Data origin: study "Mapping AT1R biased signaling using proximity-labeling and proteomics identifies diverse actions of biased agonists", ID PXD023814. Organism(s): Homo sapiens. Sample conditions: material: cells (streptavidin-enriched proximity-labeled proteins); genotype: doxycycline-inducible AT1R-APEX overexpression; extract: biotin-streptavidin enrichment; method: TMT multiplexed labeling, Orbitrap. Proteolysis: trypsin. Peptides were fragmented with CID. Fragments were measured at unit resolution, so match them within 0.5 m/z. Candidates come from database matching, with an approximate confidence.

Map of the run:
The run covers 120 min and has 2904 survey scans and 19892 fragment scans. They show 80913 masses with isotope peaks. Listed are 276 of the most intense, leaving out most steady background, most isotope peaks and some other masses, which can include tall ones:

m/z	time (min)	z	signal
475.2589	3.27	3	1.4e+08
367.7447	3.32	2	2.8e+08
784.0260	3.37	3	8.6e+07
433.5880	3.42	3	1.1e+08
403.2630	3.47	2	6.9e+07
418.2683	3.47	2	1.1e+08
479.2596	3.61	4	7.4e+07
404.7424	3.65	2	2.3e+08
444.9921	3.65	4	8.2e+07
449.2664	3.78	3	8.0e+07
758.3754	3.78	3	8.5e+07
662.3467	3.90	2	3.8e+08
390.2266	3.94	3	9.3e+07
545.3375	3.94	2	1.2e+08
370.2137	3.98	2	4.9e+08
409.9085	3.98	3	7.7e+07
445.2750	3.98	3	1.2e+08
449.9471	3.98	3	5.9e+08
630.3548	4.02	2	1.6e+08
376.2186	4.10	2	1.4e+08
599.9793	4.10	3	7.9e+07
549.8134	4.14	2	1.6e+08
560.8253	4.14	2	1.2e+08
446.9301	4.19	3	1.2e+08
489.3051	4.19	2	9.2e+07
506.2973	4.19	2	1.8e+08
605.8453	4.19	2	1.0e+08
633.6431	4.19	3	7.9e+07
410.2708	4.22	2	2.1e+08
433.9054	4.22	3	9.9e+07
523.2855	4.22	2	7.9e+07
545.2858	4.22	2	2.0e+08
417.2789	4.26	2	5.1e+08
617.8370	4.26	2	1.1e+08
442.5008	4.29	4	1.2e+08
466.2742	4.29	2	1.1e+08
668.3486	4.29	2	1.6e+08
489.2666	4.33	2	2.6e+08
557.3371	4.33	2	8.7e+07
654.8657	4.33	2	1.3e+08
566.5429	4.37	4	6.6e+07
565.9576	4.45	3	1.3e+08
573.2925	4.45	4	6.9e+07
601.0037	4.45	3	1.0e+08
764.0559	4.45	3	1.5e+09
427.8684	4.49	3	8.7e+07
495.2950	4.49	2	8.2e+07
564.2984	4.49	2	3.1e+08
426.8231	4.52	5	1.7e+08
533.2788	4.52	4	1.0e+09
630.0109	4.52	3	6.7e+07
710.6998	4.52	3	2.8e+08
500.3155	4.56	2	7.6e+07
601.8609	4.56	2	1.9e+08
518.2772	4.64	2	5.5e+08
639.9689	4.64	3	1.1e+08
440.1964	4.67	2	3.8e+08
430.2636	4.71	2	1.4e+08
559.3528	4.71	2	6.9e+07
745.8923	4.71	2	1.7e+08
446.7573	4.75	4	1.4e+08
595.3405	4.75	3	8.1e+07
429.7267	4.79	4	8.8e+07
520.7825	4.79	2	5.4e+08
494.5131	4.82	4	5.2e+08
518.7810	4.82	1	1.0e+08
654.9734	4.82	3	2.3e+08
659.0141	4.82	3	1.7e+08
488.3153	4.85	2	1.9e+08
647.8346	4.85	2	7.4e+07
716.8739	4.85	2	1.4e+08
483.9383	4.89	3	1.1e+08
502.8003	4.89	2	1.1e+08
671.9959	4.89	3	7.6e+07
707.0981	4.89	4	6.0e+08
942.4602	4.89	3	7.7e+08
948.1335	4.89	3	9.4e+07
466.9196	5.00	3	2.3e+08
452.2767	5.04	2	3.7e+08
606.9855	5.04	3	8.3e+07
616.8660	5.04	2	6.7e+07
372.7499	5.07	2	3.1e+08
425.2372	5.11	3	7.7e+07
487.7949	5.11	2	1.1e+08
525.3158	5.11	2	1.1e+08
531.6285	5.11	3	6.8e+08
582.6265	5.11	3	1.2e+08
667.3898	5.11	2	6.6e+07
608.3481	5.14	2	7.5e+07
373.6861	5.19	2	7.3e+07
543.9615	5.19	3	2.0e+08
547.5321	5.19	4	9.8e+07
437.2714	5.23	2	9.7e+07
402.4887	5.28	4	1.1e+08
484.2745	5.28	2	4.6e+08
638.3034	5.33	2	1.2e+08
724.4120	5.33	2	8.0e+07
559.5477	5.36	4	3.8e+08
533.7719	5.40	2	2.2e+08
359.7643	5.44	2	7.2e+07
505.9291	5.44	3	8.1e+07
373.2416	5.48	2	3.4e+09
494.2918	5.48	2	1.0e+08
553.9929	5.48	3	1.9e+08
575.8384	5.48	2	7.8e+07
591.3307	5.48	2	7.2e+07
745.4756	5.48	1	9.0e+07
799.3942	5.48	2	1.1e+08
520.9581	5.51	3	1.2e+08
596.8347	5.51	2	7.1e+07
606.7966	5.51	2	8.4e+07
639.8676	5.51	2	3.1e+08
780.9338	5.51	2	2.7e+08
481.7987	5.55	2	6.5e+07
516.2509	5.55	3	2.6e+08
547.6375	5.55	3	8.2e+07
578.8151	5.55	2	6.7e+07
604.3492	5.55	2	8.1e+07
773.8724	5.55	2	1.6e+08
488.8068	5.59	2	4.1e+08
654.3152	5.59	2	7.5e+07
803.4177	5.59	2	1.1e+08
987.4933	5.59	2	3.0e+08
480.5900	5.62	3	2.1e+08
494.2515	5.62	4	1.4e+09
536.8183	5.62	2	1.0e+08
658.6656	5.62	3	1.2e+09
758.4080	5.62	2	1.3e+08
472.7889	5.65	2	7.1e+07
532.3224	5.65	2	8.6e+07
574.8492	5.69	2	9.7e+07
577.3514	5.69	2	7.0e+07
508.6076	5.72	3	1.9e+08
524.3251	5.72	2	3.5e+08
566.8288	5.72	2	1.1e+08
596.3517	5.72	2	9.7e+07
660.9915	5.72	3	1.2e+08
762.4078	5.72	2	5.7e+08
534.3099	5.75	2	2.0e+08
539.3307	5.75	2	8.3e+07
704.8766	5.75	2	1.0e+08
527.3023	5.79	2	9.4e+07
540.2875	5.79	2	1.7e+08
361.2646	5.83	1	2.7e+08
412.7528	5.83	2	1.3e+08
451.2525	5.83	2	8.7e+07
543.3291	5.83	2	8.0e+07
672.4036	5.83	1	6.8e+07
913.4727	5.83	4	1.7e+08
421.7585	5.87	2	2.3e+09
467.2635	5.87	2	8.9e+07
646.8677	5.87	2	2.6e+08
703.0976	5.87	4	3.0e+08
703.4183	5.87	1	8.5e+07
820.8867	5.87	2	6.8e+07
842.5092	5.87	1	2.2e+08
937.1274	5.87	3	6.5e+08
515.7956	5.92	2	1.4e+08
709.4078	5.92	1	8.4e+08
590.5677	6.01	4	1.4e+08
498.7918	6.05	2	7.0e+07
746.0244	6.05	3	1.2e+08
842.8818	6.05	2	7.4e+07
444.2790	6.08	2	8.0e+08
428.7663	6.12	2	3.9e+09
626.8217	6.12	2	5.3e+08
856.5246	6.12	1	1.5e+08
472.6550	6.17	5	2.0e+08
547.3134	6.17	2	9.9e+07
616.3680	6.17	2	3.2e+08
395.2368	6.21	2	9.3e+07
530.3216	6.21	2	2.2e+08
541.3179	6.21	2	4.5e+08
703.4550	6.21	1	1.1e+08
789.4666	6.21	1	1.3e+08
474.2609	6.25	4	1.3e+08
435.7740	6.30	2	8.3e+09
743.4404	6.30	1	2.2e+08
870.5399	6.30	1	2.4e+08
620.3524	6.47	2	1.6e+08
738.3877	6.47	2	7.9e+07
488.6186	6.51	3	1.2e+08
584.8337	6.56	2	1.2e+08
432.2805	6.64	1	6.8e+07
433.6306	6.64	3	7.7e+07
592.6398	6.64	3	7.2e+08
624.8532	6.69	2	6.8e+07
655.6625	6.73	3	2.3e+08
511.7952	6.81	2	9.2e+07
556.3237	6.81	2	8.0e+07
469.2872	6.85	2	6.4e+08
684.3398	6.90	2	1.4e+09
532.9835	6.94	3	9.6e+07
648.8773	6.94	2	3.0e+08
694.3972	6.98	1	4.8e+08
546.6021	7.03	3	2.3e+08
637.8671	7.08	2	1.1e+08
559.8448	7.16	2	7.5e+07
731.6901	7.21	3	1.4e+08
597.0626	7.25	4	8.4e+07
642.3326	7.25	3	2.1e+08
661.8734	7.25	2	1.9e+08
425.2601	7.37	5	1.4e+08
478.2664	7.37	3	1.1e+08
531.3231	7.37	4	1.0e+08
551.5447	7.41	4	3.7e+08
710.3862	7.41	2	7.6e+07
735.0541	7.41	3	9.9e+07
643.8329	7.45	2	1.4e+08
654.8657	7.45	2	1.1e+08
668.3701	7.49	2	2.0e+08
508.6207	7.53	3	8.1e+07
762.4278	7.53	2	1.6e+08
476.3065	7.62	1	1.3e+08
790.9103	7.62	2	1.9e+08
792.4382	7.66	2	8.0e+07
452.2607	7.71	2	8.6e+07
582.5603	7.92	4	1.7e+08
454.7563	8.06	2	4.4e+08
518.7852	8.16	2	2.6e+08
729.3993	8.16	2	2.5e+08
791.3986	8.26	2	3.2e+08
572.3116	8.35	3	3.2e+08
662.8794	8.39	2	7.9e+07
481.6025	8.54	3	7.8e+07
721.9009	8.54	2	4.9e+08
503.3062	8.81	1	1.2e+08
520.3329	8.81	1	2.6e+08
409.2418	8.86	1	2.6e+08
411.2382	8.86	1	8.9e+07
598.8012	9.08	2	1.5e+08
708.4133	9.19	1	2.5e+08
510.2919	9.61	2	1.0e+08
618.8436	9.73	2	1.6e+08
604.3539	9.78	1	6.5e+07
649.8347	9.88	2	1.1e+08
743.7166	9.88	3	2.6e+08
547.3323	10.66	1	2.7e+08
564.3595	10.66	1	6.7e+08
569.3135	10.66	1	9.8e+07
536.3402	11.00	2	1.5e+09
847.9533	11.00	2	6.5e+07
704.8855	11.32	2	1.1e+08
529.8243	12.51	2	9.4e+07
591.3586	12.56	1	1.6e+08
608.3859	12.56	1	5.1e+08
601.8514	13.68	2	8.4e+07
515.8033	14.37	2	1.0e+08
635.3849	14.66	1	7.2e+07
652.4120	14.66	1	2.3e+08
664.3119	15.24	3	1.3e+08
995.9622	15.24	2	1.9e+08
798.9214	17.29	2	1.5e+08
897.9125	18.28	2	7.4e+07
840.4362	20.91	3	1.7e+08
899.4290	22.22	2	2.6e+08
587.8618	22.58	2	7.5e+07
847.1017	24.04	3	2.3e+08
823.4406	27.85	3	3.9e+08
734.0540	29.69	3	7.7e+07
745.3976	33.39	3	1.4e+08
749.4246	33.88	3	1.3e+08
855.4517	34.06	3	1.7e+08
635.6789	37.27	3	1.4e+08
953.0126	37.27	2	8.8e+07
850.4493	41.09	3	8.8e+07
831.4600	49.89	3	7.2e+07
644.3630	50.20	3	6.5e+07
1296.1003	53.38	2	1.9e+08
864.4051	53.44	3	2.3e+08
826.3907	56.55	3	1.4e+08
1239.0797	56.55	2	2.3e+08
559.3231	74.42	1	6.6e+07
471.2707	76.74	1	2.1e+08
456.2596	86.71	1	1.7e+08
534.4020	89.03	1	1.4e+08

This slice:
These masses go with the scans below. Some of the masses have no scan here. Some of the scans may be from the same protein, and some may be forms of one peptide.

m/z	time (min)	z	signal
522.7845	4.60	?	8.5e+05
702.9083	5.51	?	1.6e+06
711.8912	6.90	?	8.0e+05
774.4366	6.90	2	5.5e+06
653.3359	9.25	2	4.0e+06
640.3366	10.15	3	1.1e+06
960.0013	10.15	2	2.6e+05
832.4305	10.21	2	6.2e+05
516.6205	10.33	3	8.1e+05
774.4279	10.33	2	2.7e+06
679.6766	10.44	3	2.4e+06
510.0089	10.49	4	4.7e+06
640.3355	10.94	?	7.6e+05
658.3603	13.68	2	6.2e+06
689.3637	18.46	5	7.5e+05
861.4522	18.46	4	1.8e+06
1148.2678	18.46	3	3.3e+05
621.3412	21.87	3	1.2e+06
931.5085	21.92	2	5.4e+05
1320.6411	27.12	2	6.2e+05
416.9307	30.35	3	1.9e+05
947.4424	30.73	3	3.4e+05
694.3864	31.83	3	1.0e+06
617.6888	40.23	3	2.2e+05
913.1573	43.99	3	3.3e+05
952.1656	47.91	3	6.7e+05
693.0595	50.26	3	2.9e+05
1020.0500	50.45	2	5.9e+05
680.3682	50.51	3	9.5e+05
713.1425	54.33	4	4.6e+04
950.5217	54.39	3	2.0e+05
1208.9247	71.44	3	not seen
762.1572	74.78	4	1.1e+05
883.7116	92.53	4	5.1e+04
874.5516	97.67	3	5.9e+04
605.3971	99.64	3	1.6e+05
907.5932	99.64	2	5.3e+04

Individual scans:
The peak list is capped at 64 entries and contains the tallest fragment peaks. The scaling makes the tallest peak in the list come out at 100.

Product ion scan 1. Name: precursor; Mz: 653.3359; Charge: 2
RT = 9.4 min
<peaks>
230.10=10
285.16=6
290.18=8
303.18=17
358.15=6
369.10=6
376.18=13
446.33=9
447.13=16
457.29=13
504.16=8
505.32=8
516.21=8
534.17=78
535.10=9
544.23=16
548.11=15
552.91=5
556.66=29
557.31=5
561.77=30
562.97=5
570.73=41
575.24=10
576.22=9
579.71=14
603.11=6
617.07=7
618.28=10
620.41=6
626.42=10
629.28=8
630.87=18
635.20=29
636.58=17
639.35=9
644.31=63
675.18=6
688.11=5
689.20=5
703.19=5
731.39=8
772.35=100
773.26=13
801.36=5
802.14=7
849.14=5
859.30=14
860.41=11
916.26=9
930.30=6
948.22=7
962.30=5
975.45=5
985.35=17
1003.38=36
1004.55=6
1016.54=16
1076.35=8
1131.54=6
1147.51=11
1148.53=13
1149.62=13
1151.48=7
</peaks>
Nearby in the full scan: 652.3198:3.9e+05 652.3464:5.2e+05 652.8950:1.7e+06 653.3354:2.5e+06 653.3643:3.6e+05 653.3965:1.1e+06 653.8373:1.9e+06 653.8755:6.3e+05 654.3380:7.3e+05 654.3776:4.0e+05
Candidates:
1. (+229.16)-C(+57.02)VSC(+57.02)LPGQR (probable)
From: Talin-1 (TLN1, Q9Y490)
Fragment ions: [(285.16, "y2-H2O+"), (303.18, "y2+"), (457.29, "y4+"), (570.73, "y5+"), (644.31, "precursor-H2O++"), (916.26, "y8+"), (975.45, "a7+"), (985.35, "b7-H2O+"), (1003.38, "b7+"), (1004.55, "b7+ M+1"), (1131.54, "b8+")]

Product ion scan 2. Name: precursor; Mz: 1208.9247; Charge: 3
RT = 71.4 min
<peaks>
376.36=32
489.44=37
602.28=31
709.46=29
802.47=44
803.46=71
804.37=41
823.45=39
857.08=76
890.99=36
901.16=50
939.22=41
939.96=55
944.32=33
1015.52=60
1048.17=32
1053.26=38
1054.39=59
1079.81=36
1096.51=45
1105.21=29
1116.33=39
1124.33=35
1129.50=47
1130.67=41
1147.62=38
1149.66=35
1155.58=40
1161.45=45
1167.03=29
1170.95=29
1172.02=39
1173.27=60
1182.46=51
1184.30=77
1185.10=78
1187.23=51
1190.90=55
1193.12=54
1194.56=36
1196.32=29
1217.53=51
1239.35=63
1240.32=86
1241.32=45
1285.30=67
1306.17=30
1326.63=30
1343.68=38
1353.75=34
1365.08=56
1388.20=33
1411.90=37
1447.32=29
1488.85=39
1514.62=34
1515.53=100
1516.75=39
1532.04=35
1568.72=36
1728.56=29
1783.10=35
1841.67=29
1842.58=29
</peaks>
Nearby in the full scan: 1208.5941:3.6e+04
Candidates:
1. (+229.16)-EAMFDDDADQFPDDLSLDHSDLVAELLK(+229.16) via the M+2 peak (probable)
2. (+229.16)-EAMFDDDADQ(+0.98)FPDDLSLDHSDLVAELLK(+229.16) via the M+1 peak (outside chance)
From: CLIP-associating protein 2 (CLASP2, O75122)
Fragment ions, taking the likeliest candidate: [(376.36, "y1+"), (489.44, "y2+"), (602.28, "y3+"), (802.47, "y5+"), (1053.26, "b7+"), (1124.33, "b8+"), (1129.50, "y8+"), (1130.67, "y8+ M+1"), (1193.12, "y19++"), (1239.35, "b9+"), (1353.75, "y10+"), (1514.62, "b11+"), (1532.04, "y25++"), (1841.67, "b14+"), (1842.58, "b14+ M+1")]

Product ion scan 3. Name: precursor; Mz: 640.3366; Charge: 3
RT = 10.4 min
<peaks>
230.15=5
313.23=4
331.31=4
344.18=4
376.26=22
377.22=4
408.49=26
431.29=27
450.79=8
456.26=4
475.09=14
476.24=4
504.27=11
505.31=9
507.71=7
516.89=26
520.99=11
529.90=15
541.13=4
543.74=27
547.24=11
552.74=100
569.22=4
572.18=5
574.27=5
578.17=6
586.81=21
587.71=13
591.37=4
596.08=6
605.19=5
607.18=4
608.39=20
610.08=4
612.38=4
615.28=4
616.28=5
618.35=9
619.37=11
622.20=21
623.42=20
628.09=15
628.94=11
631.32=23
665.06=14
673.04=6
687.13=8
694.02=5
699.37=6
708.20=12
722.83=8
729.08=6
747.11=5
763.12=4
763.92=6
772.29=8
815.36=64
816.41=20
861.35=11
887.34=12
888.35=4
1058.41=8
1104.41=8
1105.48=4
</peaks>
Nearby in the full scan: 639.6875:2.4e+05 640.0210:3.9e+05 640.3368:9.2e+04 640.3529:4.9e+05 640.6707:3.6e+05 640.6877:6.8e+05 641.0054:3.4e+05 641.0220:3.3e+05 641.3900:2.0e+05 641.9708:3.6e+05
Candidates:
1. (+229.16)-VLDANDNSPVC(+57.02)EK(+229.16) (probable)
From: Protocadherin Fat 1 (FAT1, Q14517)
Fragment ions: [(376.26, "y1+"), (377.22, "y1+ M+1"), (431.29, "y5++"), (475.09, "y6++"), (529.90, "b8++"), (569.22, "b9-H2O++"), (578.17, "b9++"), (628.09, "b4+ or b10++"), (665.06, "y3+"), (708.20, "b11++"), (772.29, "b12++"), (861.35, "y5+"), (1058.41, "b8+")]

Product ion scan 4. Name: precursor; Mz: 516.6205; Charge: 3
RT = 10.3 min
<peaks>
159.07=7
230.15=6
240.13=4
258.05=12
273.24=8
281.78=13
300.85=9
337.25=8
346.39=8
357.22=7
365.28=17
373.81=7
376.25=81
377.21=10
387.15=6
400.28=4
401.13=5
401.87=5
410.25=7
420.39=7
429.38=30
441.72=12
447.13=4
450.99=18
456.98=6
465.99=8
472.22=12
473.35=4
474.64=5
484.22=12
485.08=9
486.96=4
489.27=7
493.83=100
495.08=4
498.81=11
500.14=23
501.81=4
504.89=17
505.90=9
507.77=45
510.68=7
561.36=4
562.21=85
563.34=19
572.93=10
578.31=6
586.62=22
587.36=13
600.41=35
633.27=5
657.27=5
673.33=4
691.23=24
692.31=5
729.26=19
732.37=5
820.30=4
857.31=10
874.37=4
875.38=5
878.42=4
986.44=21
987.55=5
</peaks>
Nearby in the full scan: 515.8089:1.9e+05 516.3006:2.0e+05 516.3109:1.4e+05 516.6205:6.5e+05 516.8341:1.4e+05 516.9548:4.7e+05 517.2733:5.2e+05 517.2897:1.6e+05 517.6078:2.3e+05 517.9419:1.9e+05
Candidates:
1. (+229.16)-ELQEQEWK(+229.16) (secure)
From: Intersectin-2 (ITSN2, Q9NZM3)
Fragment ions: [(159.07, "immonium W"), (281.78, "y2++"), (300.85, "b3++"), (365.28, "b4++"), (376.25, "y1+"), (377.21, "y1+ M+1"), (410.25, "y4++"), (429.38, "b5++"), (472.22, "b2+"), (473.35, "b2+ M+1"), (474.64, "y5++"), (493.83, "b6++"), (562.21, "y2+"), (563.34, "y2+ M+1"), (600.41, "b3+"), (673.33, "y3-H2O+"), (691.23, "y3+"), (692.31, "y3+ M+1"), (729.26, "b4+"), (857.31, "b5+"), (986.44, "b6+"), (987.55, "b6+ M+1")]

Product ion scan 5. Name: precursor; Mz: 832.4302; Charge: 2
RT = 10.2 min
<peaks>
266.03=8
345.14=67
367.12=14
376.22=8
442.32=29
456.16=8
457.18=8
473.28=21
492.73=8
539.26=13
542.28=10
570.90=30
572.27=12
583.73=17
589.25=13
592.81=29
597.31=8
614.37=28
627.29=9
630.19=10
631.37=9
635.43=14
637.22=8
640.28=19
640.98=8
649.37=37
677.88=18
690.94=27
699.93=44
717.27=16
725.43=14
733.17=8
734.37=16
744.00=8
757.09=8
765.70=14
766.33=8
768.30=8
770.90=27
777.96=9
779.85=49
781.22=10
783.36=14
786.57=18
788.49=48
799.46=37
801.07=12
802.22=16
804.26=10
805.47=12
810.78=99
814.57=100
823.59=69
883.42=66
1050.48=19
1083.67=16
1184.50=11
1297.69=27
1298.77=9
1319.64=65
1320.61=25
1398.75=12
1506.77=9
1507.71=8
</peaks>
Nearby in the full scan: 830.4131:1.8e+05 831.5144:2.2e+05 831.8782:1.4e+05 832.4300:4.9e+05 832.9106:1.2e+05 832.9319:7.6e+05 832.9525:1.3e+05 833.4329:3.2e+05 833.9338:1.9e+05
Candidates:
1. (+229.16)-DLRPGDTVTITC(+57.02)S (secure)
From: CD276 antigen (CD276, Q5ZPR3)
Fragment ions: [(266.03, "y2+"), (345.14, "b1+"), (367.12, "y3+"), (442.32, "b6++"), (492.73, "b7++"), (542.28, "b8++"), (592.81, "b9++"), (597.31, "b3-NH3+"), (614.37, "b3+"), (649.37, "b10++"), (699.93, "b11++"), (768.30, "b5+"), (779.85, "b12++"), (781.22, "y7+"), (823.59, "precursor-H2O++"), (883.42, "b6+"), (1050.48, "y10+"), (1083.67, "b8+"), (1184.50, "b9+"), (1297.69, "b10+"), (1298.77, "b10+ M+1"), (1319.64, "y12+"), (1320.61, "y12+ M+1"), (1398.75, "b11+")]

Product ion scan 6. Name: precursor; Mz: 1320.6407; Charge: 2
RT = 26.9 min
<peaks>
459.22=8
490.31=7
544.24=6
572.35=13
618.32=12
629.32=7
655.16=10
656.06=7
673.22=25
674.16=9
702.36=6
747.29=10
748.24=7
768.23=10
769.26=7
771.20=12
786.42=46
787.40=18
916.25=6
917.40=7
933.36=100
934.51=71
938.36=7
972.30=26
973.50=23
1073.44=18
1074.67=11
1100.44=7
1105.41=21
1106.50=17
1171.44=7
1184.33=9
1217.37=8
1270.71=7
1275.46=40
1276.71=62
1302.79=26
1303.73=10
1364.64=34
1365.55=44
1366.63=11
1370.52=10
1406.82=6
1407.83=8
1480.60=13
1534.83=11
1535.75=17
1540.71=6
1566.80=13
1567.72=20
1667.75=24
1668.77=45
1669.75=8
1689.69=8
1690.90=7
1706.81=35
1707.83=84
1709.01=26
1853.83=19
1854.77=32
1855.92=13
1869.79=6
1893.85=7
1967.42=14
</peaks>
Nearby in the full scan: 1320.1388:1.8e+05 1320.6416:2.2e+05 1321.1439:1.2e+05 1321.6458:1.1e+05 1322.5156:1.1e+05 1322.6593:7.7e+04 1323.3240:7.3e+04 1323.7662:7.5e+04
Candidates:
1. (+229.16)-DNLTLWTSDMQGDGEEQNK(+229.16) via the M+1 peak (probable)
From: 14-3-3 protein epsilon (YWHAE, P62258)
Fragment ions: [(459.22, "b2+"), (490.31, "y2+"), (544.24, "a3+"), (572.35, "b3+"), (618.32, "y3+"), (655.16, "b4-H2O+"), (673.22, "b4+"), (674.16, "b4+ M+1"), (747.29, "y4+"), (768.23, "b5-H2O+"), (786.42, "b5+"), (787.40, "b5+ M+1"), (916.25, "y6-NH3+"), (933.36, "y6+"), (934.51, "y6+ M+1"), (972.30, "b6+"), (1073.44, "b7+"), (1105.41, "y8+"), (1106.50, "y8+ M+1"), (1275.46, "b9+"), (1364.64, "y10+"), (1534.83, "b11+"), (1566.80, "y12+"), (1667.75, "y13+"), (1689.69, "b13-NH3+"), (1706.81, "b13+"), (1853.83, "y14+")]

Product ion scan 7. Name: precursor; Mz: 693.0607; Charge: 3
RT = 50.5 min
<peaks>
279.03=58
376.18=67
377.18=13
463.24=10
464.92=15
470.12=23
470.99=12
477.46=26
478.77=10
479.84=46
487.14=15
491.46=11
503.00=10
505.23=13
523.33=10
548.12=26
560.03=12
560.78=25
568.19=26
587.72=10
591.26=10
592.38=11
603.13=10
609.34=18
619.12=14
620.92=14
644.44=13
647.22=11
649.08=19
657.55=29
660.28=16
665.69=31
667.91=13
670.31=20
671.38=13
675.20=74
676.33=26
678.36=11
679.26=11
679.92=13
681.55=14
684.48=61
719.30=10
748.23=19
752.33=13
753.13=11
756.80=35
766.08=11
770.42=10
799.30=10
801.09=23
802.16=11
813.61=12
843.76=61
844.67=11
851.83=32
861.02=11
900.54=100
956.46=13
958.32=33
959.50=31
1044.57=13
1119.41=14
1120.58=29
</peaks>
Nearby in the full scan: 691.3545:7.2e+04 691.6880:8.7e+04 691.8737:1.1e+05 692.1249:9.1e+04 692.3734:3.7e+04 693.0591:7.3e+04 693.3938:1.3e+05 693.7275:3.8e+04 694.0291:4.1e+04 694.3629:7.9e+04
Candidates:
1. (+229.16)-ILVQSWYPITVATNSR (secure)
From: Nicotinamide phosphoribosyltransferase (NAMPT, P43490)
Fragment ions: [(376.18, "y3+"), (377.18, "y3+ M+1"), (479.84, "y9++"), (548.12, "y5+"), (647.22, "y6+"), (665.69, "b9++"), (748.23, "y7+"), (752.33, "b5-H2O+"), (770.42, "b5+"), (801.09, "b12++"), (851.83, "b13++"), (956.46, "b6+"), (958.32, "y9+"), (1119.41, "b7+")]

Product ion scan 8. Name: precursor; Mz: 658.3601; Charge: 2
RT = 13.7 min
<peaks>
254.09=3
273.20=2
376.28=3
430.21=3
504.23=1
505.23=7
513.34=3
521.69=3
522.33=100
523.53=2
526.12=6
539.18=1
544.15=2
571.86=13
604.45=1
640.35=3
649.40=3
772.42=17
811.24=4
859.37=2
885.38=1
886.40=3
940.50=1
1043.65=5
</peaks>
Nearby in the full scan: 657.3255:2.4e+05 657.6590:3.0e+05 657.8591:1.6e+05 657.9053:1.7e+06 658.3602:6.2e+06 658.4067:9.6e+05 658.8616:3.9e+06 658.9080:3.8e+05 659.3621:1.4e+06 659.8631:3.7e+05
Candidates:
1. (+42.01)-MVPSSPAVEK(+229.16) (secure)
From: Reduced folate transporter (SLC19A1, P41440)
Fragment ions: [(273.20, "b2+"), (376.28, "y1+"), (430.21, "y6++"), (505.23, "y2+"), (513.34, "y8-H2O++"), (522.33, "y8++"), (526.12, "b5-H2O+"), (544.15, "b5+"), (571.86, "y9++"), (604.45, "y3+"), (649.40, "precursor-H2O++"), (772.42, "y5+"), (811.24, "b8+"), (940.50, "b9+"), (1043.65, "y8+")]

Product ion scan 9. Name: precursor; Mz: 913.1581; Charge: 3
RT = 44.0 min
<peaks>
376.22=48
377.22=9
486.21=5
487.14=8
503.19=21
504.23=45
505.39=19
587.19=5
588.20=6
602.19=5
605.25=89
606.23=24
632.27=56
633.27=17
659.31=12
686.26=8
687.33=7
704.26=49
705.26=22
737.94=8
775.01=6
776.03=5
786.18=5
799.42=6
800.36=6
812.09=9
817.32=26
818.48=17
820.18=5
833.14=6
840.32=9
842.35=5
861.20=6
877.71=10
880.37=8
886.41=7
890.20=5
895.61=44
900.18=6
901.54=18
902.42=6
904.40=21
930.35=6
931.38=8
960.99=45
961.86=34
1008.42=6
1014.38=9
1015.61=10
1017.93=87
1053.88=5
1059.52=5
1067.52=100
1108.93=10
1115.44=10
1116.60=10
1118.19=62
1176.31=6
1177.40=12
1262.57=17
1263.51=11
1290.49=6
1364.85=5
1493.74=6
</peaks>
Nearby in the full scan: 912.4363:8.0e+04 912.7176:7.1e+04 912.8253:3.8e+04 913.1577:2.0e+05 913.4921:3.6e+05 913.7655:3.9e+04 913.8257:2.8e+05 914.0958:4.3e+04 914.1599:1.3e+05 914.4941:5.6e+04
Candidates:
1. (+229.16)-SSVEPGDLTFTEGEEILVTQK(+229.16) (secure)
From: Intersectin-2 (ITSN2, Q9NZM3)
Fragment ions: [(376.22, "y1+"), (377.22, "y1+ M+1"), (487.14, "y2-NH3+"), (503.19, "b3+"), (504.23, "y2+"), (505.39, "y2+ M+1"), (587.19, "y3-H2O+"), (588.20, "y3-NH3+"), (605.25, "y3+"), (606.23, "y3+ M+1"), (632.27, "b4+"), (633.27, "b4+ M+1"), (686.26, "y4-H2O+"), (704.26, "y4+"), (705.26, "y4+ M+1"), (737.94, "b12-H2O++"), (786.18, "b6+"), (799.42, "y5-H2O+"), (812.09, "y12++"), (817.32, "y5+"), (818.48, "y5+ M+1"), (840.32, "b14++"), (895.61, "b15-H2O++"), (904.40, "b15++"), (960.99, "b16++"), (1008.42, "b17-H2O++"), (1014.38, "b8+"), (1017.93, "b17++"), (1059.52, "y7+"), (1067.52, "b18++"), (1115.44, "b9+"), (1118.19, "y18++"), (1262.57, "b10+"), (1263.51, "b10+ M+1")]

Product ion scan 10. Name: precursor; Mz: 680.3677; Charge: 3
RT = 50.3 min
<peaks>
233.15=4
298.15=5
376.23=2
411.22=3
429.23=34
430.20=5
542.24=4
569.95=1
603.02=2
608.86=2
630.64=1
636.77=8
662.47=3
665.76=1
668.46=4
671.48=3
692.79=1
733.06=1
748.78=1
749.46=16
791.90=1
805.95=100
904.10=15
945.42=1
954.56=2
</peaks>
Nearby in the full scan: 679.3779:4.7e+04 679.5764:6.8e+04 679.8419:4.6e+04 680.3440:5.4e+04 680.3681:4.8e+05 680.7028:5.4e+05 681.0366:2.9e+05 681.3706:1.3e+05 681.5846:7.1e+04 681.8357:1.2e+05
Candidates:
1. (+229.16)-VEHESFEEPALIPVTL (secure)
From: Nectin-2 (NECTIN2, Q92692)
Fragment ions: [(233.15, "y2+"), (298.15, "b3++"), (411.22, "y4-H2O+"), (429.23, "y4+"), (542.24, "y5+"), (608.86, "b8++"), (749.46, "b11++"), (805.95, "b12++"), (904.10, "b14++")]

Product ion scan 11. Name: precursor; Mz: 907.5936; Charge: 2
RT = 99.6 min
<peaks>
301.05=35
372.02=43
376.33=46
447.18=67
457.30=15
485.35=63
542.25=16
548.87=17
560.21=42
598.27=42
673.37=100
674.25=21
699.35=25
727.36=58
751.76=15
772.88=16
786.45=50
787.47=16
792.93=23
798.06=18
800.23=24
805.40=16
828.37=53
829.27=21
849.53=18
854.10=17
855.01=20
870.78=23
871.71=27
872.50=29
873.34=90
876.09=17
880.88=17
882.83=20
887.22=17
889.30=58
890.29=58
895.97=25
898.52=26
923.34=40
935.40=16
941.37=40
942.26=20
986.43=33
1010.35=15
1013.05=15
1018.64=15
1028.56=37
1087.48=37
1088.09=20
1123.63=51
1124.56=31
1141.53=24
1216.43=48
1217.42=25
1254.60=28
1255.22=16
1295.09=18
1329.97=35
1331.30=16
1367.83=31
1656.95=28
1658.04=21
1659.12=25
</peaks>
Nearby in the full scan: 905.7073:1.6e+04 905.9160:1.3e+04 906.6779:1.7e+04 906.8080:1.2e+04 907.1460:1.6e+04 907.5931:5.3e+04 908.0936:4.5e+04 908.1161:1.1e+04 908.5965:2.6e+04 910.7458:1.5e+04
Candidates:
1. (+229.16)-AALLETLSLLLAK(+229.16) (secure)
From: Stalled ribosome sensor GCN1 (GCN1, Q92616)
Fragment ions: [(301.05, "b1+"), (372.02, "b2+"), (376.33, "y1+"), (447.18, "y2+"), (457.30, "a3+"), (485.35, "b3+"), (542.25, "y3-H2O+"), (560.21, "y3+"), (598.27, "b4+"), (673.37, "y4+"), (674.25, "y4+ M+1"), (699.35, "a5+"), (727.36, "b5+"), (786.45, "y5+"), (787.47, "y5+ M+1"), (828.37, "b6+"), (829.27, "b6+ M+1"), (873.34, "y6+"), (898.52, "precursor-H2O++"), (941.37, "b7+"), (942.26, "b7+ M+1"), (986.43, "y7+"), (1010.35, "b8-H2O+"), (1028.56, "b8+"), (1087.48, "y8+"), (1123.63, "b9-H2O+"), (1124.56, "b9-H2O+ M+1"), (1141.53, "b9+"), (1216.43, "y9+"), (1217.42, "y9+ M+1"), (1254.60, "b10+"), (1329.97, "y10+"), (1367.83, "b11+")]

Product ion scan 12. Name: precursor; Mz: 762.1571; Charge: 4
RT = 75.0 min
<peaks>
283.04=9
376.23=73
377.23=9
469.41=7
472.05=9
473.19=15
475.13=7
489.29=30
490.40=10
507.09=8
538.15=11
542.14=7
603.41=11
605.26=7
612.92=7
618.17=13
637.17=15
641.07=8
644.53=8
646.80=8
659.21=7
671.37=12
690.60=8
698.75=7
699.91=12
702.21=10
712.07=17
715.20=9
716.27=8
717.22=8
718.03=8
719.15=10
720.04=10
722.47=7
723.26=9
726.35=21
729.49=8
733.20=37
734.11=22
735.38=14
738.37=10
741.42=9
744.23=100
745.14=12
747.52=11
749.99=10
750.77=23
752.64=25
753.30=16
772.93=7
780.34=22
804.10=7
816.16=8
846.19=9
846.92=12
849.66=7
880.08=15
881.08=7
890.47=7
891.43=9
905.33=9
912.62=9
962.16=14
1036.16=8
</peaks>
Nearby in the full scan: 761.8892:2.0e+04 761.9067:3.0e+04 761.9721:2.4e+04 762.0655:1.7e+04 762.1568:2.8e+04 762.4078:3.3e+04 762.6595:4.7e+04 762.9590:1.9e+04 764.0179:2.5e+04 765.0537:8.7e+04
Candidates:
1. (+229.16)-LDGETTDLQDQIAELQAQIDELK(+229.16) via the M+1 peak (probable)
From: Myosin-10 (MYH10, P35580)
Fragment ions: [(376.23, "y1+"), (377.23, "y1+ M+1"), (489.29, "y2+"), (490.40, "y2+ M+1"), (618.17, "y3+"), (723.26, "b11++"), (733.20, "y4+"), (734.11, "y4+ M+1"), (744.23, "y11++"), (846.19, "b6+ or y5+"), (880.08, "b14++"), (1036.16, "b17++")]

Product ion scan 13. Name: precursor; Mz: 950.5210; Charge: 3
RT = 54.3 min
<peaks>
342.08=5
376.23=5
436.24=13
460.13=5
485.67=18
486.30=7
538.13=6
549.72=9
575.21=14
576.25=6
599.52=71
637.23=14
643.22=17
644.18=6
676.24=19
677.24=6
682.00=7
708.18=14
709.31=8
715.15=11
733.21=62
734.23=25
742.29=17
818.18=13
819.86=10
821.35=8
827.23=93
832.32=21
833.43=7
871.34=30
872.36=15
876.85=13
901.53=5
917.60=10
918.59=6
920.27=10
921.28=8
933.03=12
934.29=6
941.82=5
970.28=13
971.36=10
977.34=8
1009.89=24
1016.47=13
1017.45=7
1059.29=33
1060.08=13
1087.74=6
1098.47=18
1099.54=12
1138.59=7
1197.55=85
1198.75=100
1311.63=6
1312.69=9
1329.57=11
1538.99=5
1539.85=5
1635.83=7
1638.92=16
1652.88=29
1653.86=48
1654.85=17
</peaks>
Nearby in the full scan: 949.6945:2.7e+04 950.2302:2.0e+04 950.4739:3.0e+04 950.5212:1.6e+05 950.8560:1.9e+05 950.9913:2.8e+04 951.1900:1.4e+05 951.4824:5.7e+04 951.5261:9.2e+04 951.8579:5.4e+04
Candidates:
1. (+229.16)-SPTGAVEVQVPEDPVVALVGTDATLR (secure)
From: CD276 antigen (CD276, Q5ZPR3)
Fragment ions: [(436.24, "b7++"), (460.13, "y4+"), (485.67, "b8++"), (575.21, "y5+"), (576.25, "y5+ M+1"), (643.22, "b5+"), (644.18, "b5+ M+1"), (676.24, "y6+"), (677.24, "y6+ M+1"), (733.21, "y7+"), (734.23, "y7+ M+1"), (742.29, "b6+"), (827.23, "y16++"), (832.32, "y8+"), (833.43, "y8+ M+1"), (871.34, "b7+"), (872.36, "b7+ M+1"), (876.85, "y17++"), (917.60, "b16++"), (970.28, "b8+"), (971.36, "b8+ M+1"), (1009.89, "b18++"), (1016.47, "y10+"), (1017.45, "y10+ M+1"), (1059.29, "b19++"), (1087.74, "b20++"), (1098.47, "b9+"), (1099.54, "b9+ M+1"), (1197.55, "b10+"), (1311.63, "y13+"), (1329.57, "b25-H2O++ or b25-NH3++"), (1652.88, "y16+")]

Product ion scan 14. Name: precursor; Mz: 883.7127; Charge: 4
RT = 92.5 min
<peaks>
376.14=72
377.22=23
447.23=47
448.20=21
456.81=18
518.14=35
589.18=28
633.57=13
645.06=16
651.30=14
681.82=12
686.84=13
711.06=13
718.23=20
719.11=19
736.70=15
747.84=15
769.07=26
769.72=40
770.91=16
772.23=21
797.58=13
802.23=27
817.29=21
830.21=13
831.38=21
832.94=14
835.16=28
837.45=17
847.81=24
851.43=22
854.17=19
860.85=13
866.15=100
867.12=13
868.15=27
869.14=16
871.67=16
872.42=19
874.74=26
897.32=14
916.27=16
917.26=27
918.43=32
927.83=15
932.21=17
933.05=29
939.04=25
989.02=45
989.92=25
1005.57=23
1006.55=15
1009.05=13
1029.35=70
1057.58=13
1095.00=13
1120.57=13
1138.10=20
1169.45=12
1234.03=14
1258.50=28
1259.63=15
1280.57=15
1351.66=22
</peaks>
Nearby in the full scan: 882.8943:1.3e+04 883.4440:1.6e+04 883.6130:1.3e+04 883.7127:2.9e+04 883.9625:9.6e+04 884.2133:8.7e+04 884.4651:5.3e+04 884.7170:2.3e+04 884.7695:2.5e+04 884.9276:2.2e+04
Candidates: none found

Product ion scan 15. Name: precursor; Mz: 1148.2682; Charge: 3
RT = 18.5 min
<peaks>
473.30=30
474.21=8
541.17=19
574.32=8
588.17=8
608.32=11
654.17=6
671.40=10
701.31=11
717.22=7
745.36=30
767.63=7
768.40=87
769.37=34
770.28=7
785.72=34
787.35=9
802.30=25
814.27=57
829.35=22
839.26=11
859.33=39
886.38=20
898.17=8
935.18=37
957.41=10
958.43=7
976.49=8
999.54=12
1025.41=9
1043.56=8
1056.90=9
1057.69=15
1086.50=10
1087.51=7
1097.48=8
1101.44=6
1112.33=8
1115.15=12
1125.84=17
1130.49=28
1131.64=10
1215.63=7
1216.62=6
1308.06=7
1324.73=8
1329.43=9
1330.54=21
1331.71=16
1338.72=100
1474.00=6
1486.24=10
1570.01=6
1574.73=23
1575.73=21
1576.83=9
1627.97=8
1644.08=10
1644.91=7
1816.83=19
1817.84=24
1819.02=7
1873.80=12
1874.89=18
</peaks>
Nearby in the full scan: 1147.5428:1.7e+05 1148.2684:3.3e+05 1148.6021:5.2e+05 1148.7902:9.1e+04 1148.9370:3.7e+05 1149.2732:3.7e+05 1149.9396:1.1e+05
Candidates:
1. (+229.16)-EQTLQGAEEDEDLEGPPSYK(+229.16)PPTPK(+229.16) (secure)
From: Nectin-2 (NECTIN2, Q92692)
Fragment ions: [(473.30, "y2+"), (474.21, "y2+ M+1"), (574.32, "y3+"), (588.17, "b3+"), (608.32, "b9++"), (671.40, "y4+"), (701.31, "b4+"), (768.40, "y5+"), (769.37, "y5+ M+1"), (785.72, "y10++"), (814.27, "y11++"), (829.35, "b5+"), (886.38, "b6+"), (935.18, "y13++"), (957.41, "b7+"), (958.43, "b7+ M+1"), (1025.41, "b17-H2O++"), (1056.90, "y15++"), (1086.50, "b8+"), (1087.51, "b8+ M+1"), (1125.84, "y6+"), (1215.63, "b9+"), (1216.62, "b9+ M+1"), (1308.06, "y20++"), (1330.54, "b10+"), (1331.71, "b10+ M+1"), (1570.01, "y10+"), (1574.73, "b12+"), (1575.73, "b12+ M+1"), (1816.83, "b14+"), (1817.84, "b14+ M+1"), (1873.80, "b15+")]

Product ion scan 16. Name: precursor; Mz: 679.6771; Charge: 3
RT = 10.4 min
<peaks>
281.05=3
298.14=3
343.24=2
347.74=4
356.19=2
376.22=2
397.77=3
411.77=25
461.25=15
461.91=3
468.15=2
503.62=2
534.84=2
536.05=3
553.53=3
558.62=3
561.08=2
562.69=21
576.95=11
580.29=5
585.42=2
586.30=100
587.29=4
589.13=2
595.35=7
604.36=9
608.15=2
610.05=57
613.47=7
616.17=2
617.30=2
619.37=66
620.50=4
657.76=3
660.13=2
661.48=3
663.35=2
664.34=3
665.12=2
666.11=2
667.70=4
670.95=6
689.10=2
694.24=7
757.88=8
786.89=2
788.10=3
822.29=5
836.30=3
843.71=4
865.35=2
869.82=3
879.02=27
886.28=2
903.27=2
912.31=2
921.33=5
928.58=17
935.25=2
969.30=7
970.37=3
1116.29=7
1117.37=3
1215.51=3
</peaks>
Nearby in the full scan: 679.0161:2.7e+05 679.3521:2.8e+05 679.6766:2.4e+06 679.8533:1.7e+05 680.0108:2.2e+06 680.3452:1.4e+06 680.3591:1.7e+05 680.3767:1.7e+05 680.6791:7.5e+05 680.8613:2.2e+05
Candidates:
1. (+229.16)-HVEVQVFGDHHGNAVY (secure)
From: Methylcrotonoyl-CoA carboxylase subunit alpha, mitochondrial (MCCC1, Q96RQ3)
Fragment ions: [(281.05, "y2+"), (411.77, "b5++"), (461.25, "b6++"), (558.62, "y10++"), (562.69, "b13+++"), (586.30, "b14+++"), (619.37, "b15+++"), (660.13, "y6+"), (694.24, "b4+"), (757.88, "b11++"), (822.29, "b5+"), (879.02, "b14++"), (912.31, "y8+"), (921.33, "b6+"), (928.58, "b15++"), (969.30, "y9+"), (970.37, "y9+ M+1"), (1116.29, "y10+"), (1117.37, "y10+ M+1"), (1215.51, "y11+")]

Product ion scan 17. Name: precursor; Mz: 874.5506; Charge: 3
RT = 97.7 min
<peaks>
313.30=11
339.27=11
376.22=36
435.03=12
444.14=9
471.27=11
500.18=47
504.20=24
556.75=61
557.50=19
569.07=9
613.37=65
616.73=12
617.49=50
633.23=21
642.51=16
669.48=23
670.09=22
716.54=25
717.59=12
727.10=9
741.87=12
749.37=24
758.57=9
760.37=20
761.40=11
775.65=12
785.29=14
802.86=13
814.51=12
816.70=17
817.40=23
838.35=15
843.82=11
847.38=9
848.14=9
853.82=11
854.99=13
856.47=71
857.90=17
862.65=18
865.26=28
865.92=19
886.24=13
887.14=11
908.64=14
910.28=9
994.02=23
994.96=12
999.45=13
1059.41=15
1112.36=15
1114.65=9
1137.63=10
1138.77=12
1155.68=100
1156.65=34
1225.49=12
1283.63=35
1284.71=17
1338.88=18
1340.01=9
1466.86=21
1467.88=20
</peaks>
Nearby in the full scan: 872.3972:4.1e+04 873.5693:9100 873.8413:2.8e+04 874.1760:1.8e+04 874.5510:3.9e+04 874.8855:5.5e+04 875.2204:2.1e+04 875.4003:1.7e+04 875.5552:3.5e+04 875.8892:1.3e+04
Candidates:
1. (+229.16)-QISQSILLLLQPLQTVIQK(+229.16) (secure)
From: Glomulin (GLMN, Q92990)
Fragment ions: [(376.22, "y1+"), (471.27, "b2+"), (500.18, "b7++"), (504.20, "y2+"), (556.75, "b8++"), (613.37, "b9++"), (617.49, "y3+"), (642.51, "y9++"), (670.09, "b10++"), (716.54, "y4+"), (717.59, "y4+ M+1"), (817.40, "y5+"), (994.02, "b16-H2O++"), (999.45, "b7+"), (1114.65, "b18-H2O++"), (1137.63, "y8-H2O+"), (1155.68, "y8+"), (1156.65, "y8+ M+1"), (1283.63, "y9+"), (1284.71, "y9+ M+1"), (1338.88, "b10+"), (1340.01, "b10+ M+1"), (1466.86, "b11+"), (1467.88, "b11+ M+1")]

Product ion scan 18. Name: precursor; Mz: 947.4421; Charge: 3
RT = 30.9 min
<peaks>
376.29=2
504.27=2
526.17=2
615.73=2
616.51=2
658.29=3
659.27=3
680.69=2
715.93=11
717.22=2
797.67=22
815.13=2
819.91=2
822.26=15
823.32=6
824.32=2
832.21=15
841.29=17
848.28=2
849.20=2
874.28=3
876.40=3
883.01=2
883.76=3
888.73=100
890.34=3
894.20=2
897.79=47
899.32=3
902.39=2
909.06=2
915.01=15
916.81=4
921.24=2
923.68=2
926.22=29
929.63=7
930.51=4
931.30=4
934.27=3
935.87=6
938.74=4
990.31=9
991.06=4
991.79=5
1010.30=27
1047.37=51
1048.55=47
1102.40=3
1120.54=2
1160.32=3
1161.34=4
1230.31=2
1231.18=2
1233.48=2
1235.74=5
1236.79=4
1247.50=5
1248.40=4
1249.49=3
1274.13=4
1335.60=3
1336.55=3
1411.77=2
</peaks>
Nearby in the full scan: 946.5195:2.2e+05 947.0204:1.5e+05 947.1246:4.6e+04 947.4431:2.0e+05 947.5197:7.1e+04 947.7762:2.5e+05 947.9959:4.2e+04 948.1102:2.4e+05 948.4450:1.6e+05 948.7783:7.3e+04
Candidates:
1. (+229.16)-NSMHVDMADEAYSIGPAPSQQSYL (probable)
From: Methylcrotonoyl-CoA carboxylase subunit alpha, mitochondrial (MCCC1, Q96RQ3)
Fragment ions: [(715.93, "b11++"), (797.67, "b12++"), (822.26, "y7+"), (823.32, "y7+ M+1"), (832.21, "b13-NH3++ or b13-H2O++"), (841.29, "b13++"), (876.40, "y8-NH3+"), (888.73, "b14-H2O++ or b14-NH3++"), (897.79, "b14++"), (926.22, "b15++"), (990.31, "y9+"), (1010.30, "b17++"), (1047.37, "y10+"), (1247.50, "y12+"), (1248.40, "y12+ M+1")]

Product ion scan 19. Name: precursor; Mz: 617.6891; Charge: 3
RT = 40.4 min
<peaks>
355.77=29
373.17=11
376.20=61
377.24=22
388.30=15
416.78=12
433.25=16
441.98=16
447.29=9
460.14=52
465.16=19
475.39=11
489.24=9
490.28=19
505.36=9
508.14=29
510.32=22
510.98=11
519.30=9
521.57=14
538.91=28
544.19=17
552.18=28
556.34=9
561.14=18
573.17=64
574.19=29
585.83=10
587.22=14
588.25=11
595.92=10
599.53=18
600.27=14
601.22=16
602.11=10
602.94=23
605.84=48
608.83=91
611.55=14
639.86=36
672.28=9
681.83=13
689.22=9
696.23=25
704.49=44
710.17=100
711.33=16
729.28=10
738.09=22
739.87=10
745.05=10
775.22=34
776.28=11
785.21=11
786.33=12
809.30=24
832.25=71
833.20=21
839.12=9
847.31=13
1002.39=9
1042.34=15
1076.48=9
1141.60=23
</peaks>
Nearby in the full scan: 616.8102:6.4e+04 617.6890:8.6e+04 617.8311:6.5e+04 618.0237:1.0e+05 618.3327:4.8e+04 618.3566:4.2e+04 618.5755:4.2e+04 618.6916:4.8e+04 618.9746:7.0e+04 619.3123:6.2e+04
Candidates:
1. (+229.16)-FMPVAGPLVHLSTPR (secure)
From: Methylcrotonoyl-CoA carboxylase subunit alpha, mitochondrial (MCCC1, Q96RQ3)
Fragment ions: [(373.17, "y3+"), (460.14, "y4+"), (465.16, "b7++"), (508.14, "b2+"), (510.32, "y9++"), (521.57, "b8++"), (538.91, "y10++"), (573.17, "y5+"), (587.22, "b3-H2O+"), (639.86, "b10++"), (672.28, "y13++"), (696.23, "b11++"), (704.49, "b4+"), (710.17, "y6+"), (711.33, "y6+ M+1"), (738.09, "y14++"), (739.87, "b12++"), (775.22, "b5+"), (776.28, "b5+ M+1"), (809.30, "y7+"), (832.25, "b6+"), (833.20, "b6+ M+1"), (839.12, "b14++"), (1042.34, "b8+"), (1076.48, "y10+"), (1141.60, "b9+")]

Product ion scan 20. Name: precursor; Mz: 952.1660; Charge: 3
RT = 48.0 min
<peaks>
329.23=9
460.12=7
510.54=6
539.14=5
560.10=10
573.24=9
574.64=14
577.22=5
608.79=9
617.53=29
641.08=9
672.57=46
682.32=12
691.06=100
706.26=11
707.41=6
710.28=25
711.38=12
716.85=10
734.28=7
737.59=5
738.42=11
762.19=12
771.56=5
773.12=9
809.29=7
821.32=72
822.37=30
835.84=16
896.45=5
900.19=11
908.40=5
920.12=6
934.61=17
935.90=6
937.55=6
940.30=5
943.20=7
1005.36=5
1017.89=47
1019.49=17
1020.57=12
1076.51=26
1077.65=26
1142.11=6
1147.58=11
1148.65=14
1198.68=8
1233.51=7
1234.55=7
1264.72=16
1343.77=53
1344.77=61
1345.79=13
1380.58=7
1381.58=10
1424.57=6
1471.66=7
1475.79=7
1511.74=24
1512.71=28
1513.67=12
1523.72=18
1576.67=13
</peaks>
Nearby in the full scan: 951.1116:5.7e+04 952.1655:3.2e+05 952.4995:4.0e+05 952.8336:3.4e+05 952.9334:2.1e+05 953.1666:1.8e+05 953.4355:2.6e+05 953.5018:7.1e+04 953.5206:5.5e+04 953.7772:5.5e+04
Against scan 19, this peptide measures about 1003.43 Da heavier. Shared peaks include that scan's y4+, y5+, y6+, y7+, y10+ and y13++. Shifted by that mass: that scan's b2+ to 1511.74 (b11+ here).
Candidates:
1. (+229.16)-IYAEDPSNNFMPVAGPLVHLSTPR (secure)
From: Methylcrotonoyl-CoA carboxylase subunit alpha, mitochondrial (MCCC1, Q96RQ3)
Fragment ions: [(460.12, "y4+"), (573.24, "y5+"), (577.22, "b3+"), (617.53, "y17+++ or b9++"), (672.57, "y13++"), (691.06, "b10++"), (706.26, "b4+"), (707.41, "b4+ M+1"), (710.28, "y6+"), (711.38, "y6+ M+1"), (809.29, "y7+"), (821.32, "b5+"), (822.37, "b5+ M+1"), (1005.36, "b7+"), (1017.89, "y19++"), (1019.49, "y9+"), (1020.57, "y9+ M+1"), (1076.51, "y10+"), (1147.58, "y11+"), (1233.51, "b9+"), (1234.55, "b9+ M+1"), (1343.77, "y13+"), (1380.58, "b10+"), (1511.74, "b11+"), (1512.71, "b11+ M+1")]

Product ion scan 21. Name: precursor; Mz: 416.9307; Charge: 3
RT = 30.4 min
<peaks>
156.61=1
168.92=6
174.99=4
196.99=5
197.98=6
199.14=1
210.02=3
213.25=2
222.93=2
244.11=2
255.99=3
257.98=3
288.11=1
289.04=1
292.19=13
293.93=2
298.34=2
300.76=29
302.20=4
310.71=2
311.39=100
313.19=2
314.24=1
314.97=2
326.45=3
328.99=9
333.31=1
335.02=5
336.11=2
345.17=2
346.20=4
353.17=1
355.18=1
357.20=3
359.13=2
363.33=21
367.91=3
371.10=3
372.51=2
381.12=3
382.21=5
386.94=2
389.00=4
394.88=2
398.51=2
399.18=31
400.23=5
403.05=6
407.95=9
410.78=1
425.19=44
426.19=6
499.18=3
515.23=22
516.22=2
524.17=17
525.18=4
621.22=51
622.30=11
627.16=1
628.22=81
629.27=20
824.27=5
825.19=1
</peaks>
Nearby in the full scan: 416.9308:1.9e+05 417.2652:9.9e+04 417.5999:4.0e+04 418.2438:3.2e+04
Candidates:
1. (+229.16)-VWLPVLHR (secure)
From: Utrophin (UTRN, P46939) (or a close relative)
Fragment ions: [(174.99, "y1+"), (311.39, "y5++"), (328.99, "b1+"), (363.33, "b4++"), (425.19, "y3+"), (426.19, "y3+ M+1"), (515.23, "b2+"), (516.22, "b2+ M+1"), (524.17, "y4+"), (525.18, "y4+ M+1"), (621.22, "y5+"), (622.30, "y5+ M+1"), (628.22, "b3+"), (629.27, "b3+ M+1")]

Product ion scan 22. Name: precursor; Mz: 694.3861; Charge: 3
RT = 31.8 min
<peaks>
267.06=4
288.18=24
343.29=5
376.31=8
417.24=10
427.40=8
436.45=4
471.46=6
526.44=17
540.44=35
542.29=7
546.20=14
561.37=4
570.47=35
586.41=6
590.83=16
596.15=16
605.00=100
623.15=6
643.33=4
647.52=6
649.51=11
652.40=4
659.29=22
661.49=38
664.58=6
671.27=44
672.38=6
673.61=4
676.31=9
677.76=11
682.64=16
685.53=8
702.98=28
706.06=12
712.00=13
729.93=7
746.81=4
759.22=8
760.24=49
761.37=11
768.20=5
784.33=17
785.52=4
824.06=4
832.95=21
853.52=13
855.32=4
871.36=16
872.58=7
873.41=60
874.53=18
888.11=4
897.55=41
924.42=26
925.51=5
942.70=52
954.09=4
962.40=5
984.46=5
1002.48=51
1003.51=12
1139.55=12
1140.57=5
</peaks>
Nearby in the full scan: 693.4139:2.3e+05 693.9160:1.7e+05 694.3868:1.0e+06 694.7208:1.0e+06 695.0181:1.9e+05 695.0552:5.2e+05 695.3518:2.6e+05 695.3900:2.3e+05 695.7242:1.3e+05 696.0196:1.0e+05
Candidates:
1. (+229.16)-IQAEISAHELTLEELR (secure)
From: Utrophin (UTRN, P46939)
Fragment ions: [(288.18, "y2+"), (343.29, "b1+"), (417.24, "y3+"), (540.44, "b8++"), (542.29, "b3+"), (546.20, "y4+"), (561.37, "y9-H2O++"), (570.47, "y9++"), (605.00, "b9++"), (643.33, "a4+"), (649.51, "y11++"), (652.40, "b10-H2O++"), (659.29, "y5+"), (661.49, "b10++"), (671.27, "b4+"), (672.38, "b4+ M+1"), (702.98, "b11-H2O++"), (706.06, "y12++"), (712.00, "b11++"), (760.24, "y6+"), (761.37, "y6+ M+1"), (784.33, "b5+"), (785.52, "b5+ M+1"), (832.95, "b13++"), (855.32, "y7-H2O+"), (871.36, "b6+"), (873.41, "y7+"), (874.53, "y7+ M+1"), (897.55, "b14++"), (924.42, "b7-H2O+"), (954.09, "b15++"), (984.46, "y8-H2O+"), (1002.48, "y8+"), (1003.51, "y8+ M+1"), (1139.55, "y9+"), (1140.57, "y9+ M+1")]

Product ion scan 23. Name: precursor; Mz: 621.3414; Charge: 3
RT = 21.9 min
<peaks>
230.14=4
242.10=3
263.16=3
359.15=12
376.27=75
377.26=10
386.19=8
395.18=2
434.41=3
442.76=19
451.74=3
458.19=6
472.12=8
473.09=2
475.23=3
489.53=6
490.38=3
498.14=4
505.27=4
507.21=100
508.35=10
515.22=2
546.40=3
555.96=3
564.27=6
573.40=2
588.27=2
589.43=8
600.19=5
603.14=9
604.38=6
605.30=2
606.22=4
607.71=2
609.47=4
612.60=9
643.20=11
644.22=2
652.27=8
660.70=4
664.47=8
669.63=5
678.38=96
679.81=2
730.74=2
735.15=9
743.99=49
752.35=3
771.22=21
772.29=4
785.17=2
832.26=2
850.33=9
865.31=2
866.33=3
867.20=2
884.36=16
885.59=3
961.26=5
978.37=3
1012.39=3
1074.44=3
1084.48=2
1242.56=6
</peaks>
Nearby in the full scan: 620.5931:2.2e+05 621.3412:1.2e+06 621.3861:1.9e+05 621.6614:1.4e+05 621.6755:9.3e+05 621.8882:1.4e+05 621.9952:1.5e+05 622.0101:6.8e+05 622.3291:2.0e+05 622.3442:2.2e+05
Candidates:
1. (+229.16)-EVGQQLQDDLMK(+229.16) (secure)
From: SLIT-ROBO Rho GTPase-activating protein 2 (SRGAP2, O75044) (or a close relative)
Fragment ions: [(359.15, "b1+"), (376.27, "y1+"), (377.26, "y1+ M+1"), (386.19, "b5++"), (442.76, "b6++"), (458.19, "b2+"), (507.21, "y2+"), (508.35, "y2+ M+1"), (515.22, "b3+"), (546.40, "y7++"), (564.27, "b8++"), (612.60, "b9-H2O++"), (643.20, "b4+"), (644.22, "b4+ M+1"), (678.38, "b10++"), (743.99, "b11++"), (752.35, "y11++"), (771.22, "b5+"), (772.29, "b5+ M+1"), (832.26, "y5-H2O+"), (850.33, "y5+"), (884.36, "b6+"), (978.37, "y6+"), (1012.39, "b7+"), (1074.44, "y7-NH3+"), (1242.56, "b9+")]

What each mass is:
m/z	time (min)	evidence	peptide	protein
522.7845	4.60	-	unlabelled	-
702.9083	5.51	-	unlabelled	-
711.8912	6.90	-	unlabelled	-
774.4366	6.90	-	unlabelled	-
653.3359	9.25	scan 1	(+229.16)-C(+57.02)VSC(+57.02)LPGQR	TLN1
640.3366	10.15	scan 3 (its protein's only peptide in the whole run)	(+229.16)-VLDANDNSPVC(+57.02)EK(+229.16)	FAT1 (rests on one peptide)
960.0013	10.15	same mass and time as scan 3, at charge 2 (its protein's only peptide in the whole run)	(+229.16)-VLDANDNSPVC(+57.02)EK(+229.16)	FAT1 (rests on one peptide)
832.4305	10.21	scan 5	(+229.16)-DLRPGDTVTITC(+57.02)S	CD276
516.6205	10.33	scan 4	(+229.16)-ELQEQEWK(+229.16)	ITSN2
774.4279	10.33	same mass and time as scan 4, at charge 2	(+229.16)-ELQEQEWK(+229.16)	ITSN2
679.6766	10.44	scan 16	(+229.16)-HVEVQVFGDHHGNAVY	MCCC1
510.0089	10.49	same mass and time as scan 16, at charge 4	(+229.16)-HVEVQVFGDHHGNAVY	MCCC1
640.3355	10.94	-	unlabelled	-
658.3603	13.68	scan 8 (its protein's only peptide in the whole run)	(+42.01)-MVPSSPAVEK(+229.16)	SLC19A1 (rests on one peptide)
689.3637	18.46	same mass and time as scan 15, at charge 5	(+229.16)-EQTLQGAEEDEDLEGPPSYK(+229.16)PPTPK(+229.16)	NECTIN2
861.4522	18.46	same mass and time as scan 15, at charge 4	(+229.16)-EQTLQGAEEDEDLEGPPSYK(+229.16)PPTPK(+229.16)	NECTIN2
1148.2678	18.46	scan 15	(+229.16)-EQTLQGAEEDEDLEGPPSYK(+229.16)PPTPK(+229.16)	NECTIN2
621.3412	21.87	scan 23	(+229.16)-EVGQQLQDDLMK(+229.16)	SRGAP2 (or a close relative)
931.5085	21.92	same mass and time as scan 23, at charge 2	(+229.16)-EVGQQLQDDLMK(+229.16)	SRGAP2 (or a close relative)
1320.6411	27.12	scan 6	(+229.16)-DNLTLWTSDMQGDGEEQNK(+229.16) via the M+1 peak	YWHAE
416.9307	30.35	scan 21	(+229.16)-VWLPVLHR	UTRN (or a close relative)
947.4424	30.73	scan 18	(+229.16)-NSMHVDMADEAYSIGPAPSQQSYL	MCCC1
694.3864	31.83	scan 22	(+229.16)-IQAEISAHELTLEELR	UTRN
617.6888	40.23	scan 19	(+229.16)-FMPVAGPLVHLSTPR	MCCC1
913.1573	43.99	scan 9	(+229.16)-SSVEPGDLTFTEGEEILVTQK(+229.16)	ITSN2
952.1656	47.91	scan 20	(+229.16)-IYAEDPSNNFMPVAGPLVHLSTPR	MCCC1
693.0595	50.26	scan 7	(+229.16)-ILVQSWYPITVATNSR	NAMPT
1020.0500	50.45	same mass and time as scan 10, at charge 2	(+229.16)-VEHESFEEPALIPVTL	NECTIN2
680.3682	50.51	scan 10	(+229.16)-VEHESFEEPALIPVTL	NECTIN2
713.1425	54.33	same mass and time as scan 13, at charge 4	(+229.16)-SPTGAVEVQVPEDPVVALVGTDATLR	CD276
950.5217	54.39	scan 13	(+229.16)-SPTGAVEVQVPEDPVVALVGTDATLR	CD276
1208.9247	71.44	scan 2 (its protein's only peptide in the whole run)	(+229.16)-EAMFDDDADQFPDDLSLDHSDLVAELLK(+229.16) via the M+2 peak	CLASP2 (rests on one peptide)
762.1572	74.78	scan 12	(+229.16)-LDGETTDLQDQIAELQAQIDELK(+229.16) via the M+1 peak	MYH10
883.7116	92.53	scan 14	unlabelled	-
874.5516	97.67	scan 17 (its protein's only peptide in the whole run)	(+229.16)-QISQSILLLLQPLQTVIQK(+229.16)	GLMN (rests on one peptide)
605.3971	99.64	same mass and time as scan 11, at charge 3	(+229.16)-AALLETLSLLLAK(+229.16)	GCN1
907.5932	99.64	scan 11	(+229.16)-AALLETLSLLLAK(+229.16)	GCN1

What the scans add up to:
- Scans 4 and 9: 2 peptides of Intersectin-2 (ITSN2, Q9NZM3). These scans cover residues 410-417 and 993-1013 of its 1697 residues.
- Scans 5 and 13: 2 peptides of CD276 antigen (CD276, Q5ZPR3). These scans cover residues 154-166 and 242-267 of its 534 residues.
- Scans 10 and 15: 2 peptides of Nectin-2 (NECTIN2, Q92692). These scans cover residues 240-255 and 388-412 of its 538 residues.
- Scans 16, 18, 19 and 20: 4 peptides of Methylcrotonoyl-CoA carboxylase subunit alpha, mitochondrial (MCCC1, Q96RQ3). These scans cover residues 85-108, 255-270 and 386-409 of its 725 residues.
- Scans 21 and 22: 2 peptides of Utrophin (UTRN, P46939). These scans cover residues 1380-1395 and 3050-3057 of its 3433 residues. 1 of the peptides could also come from a close relative.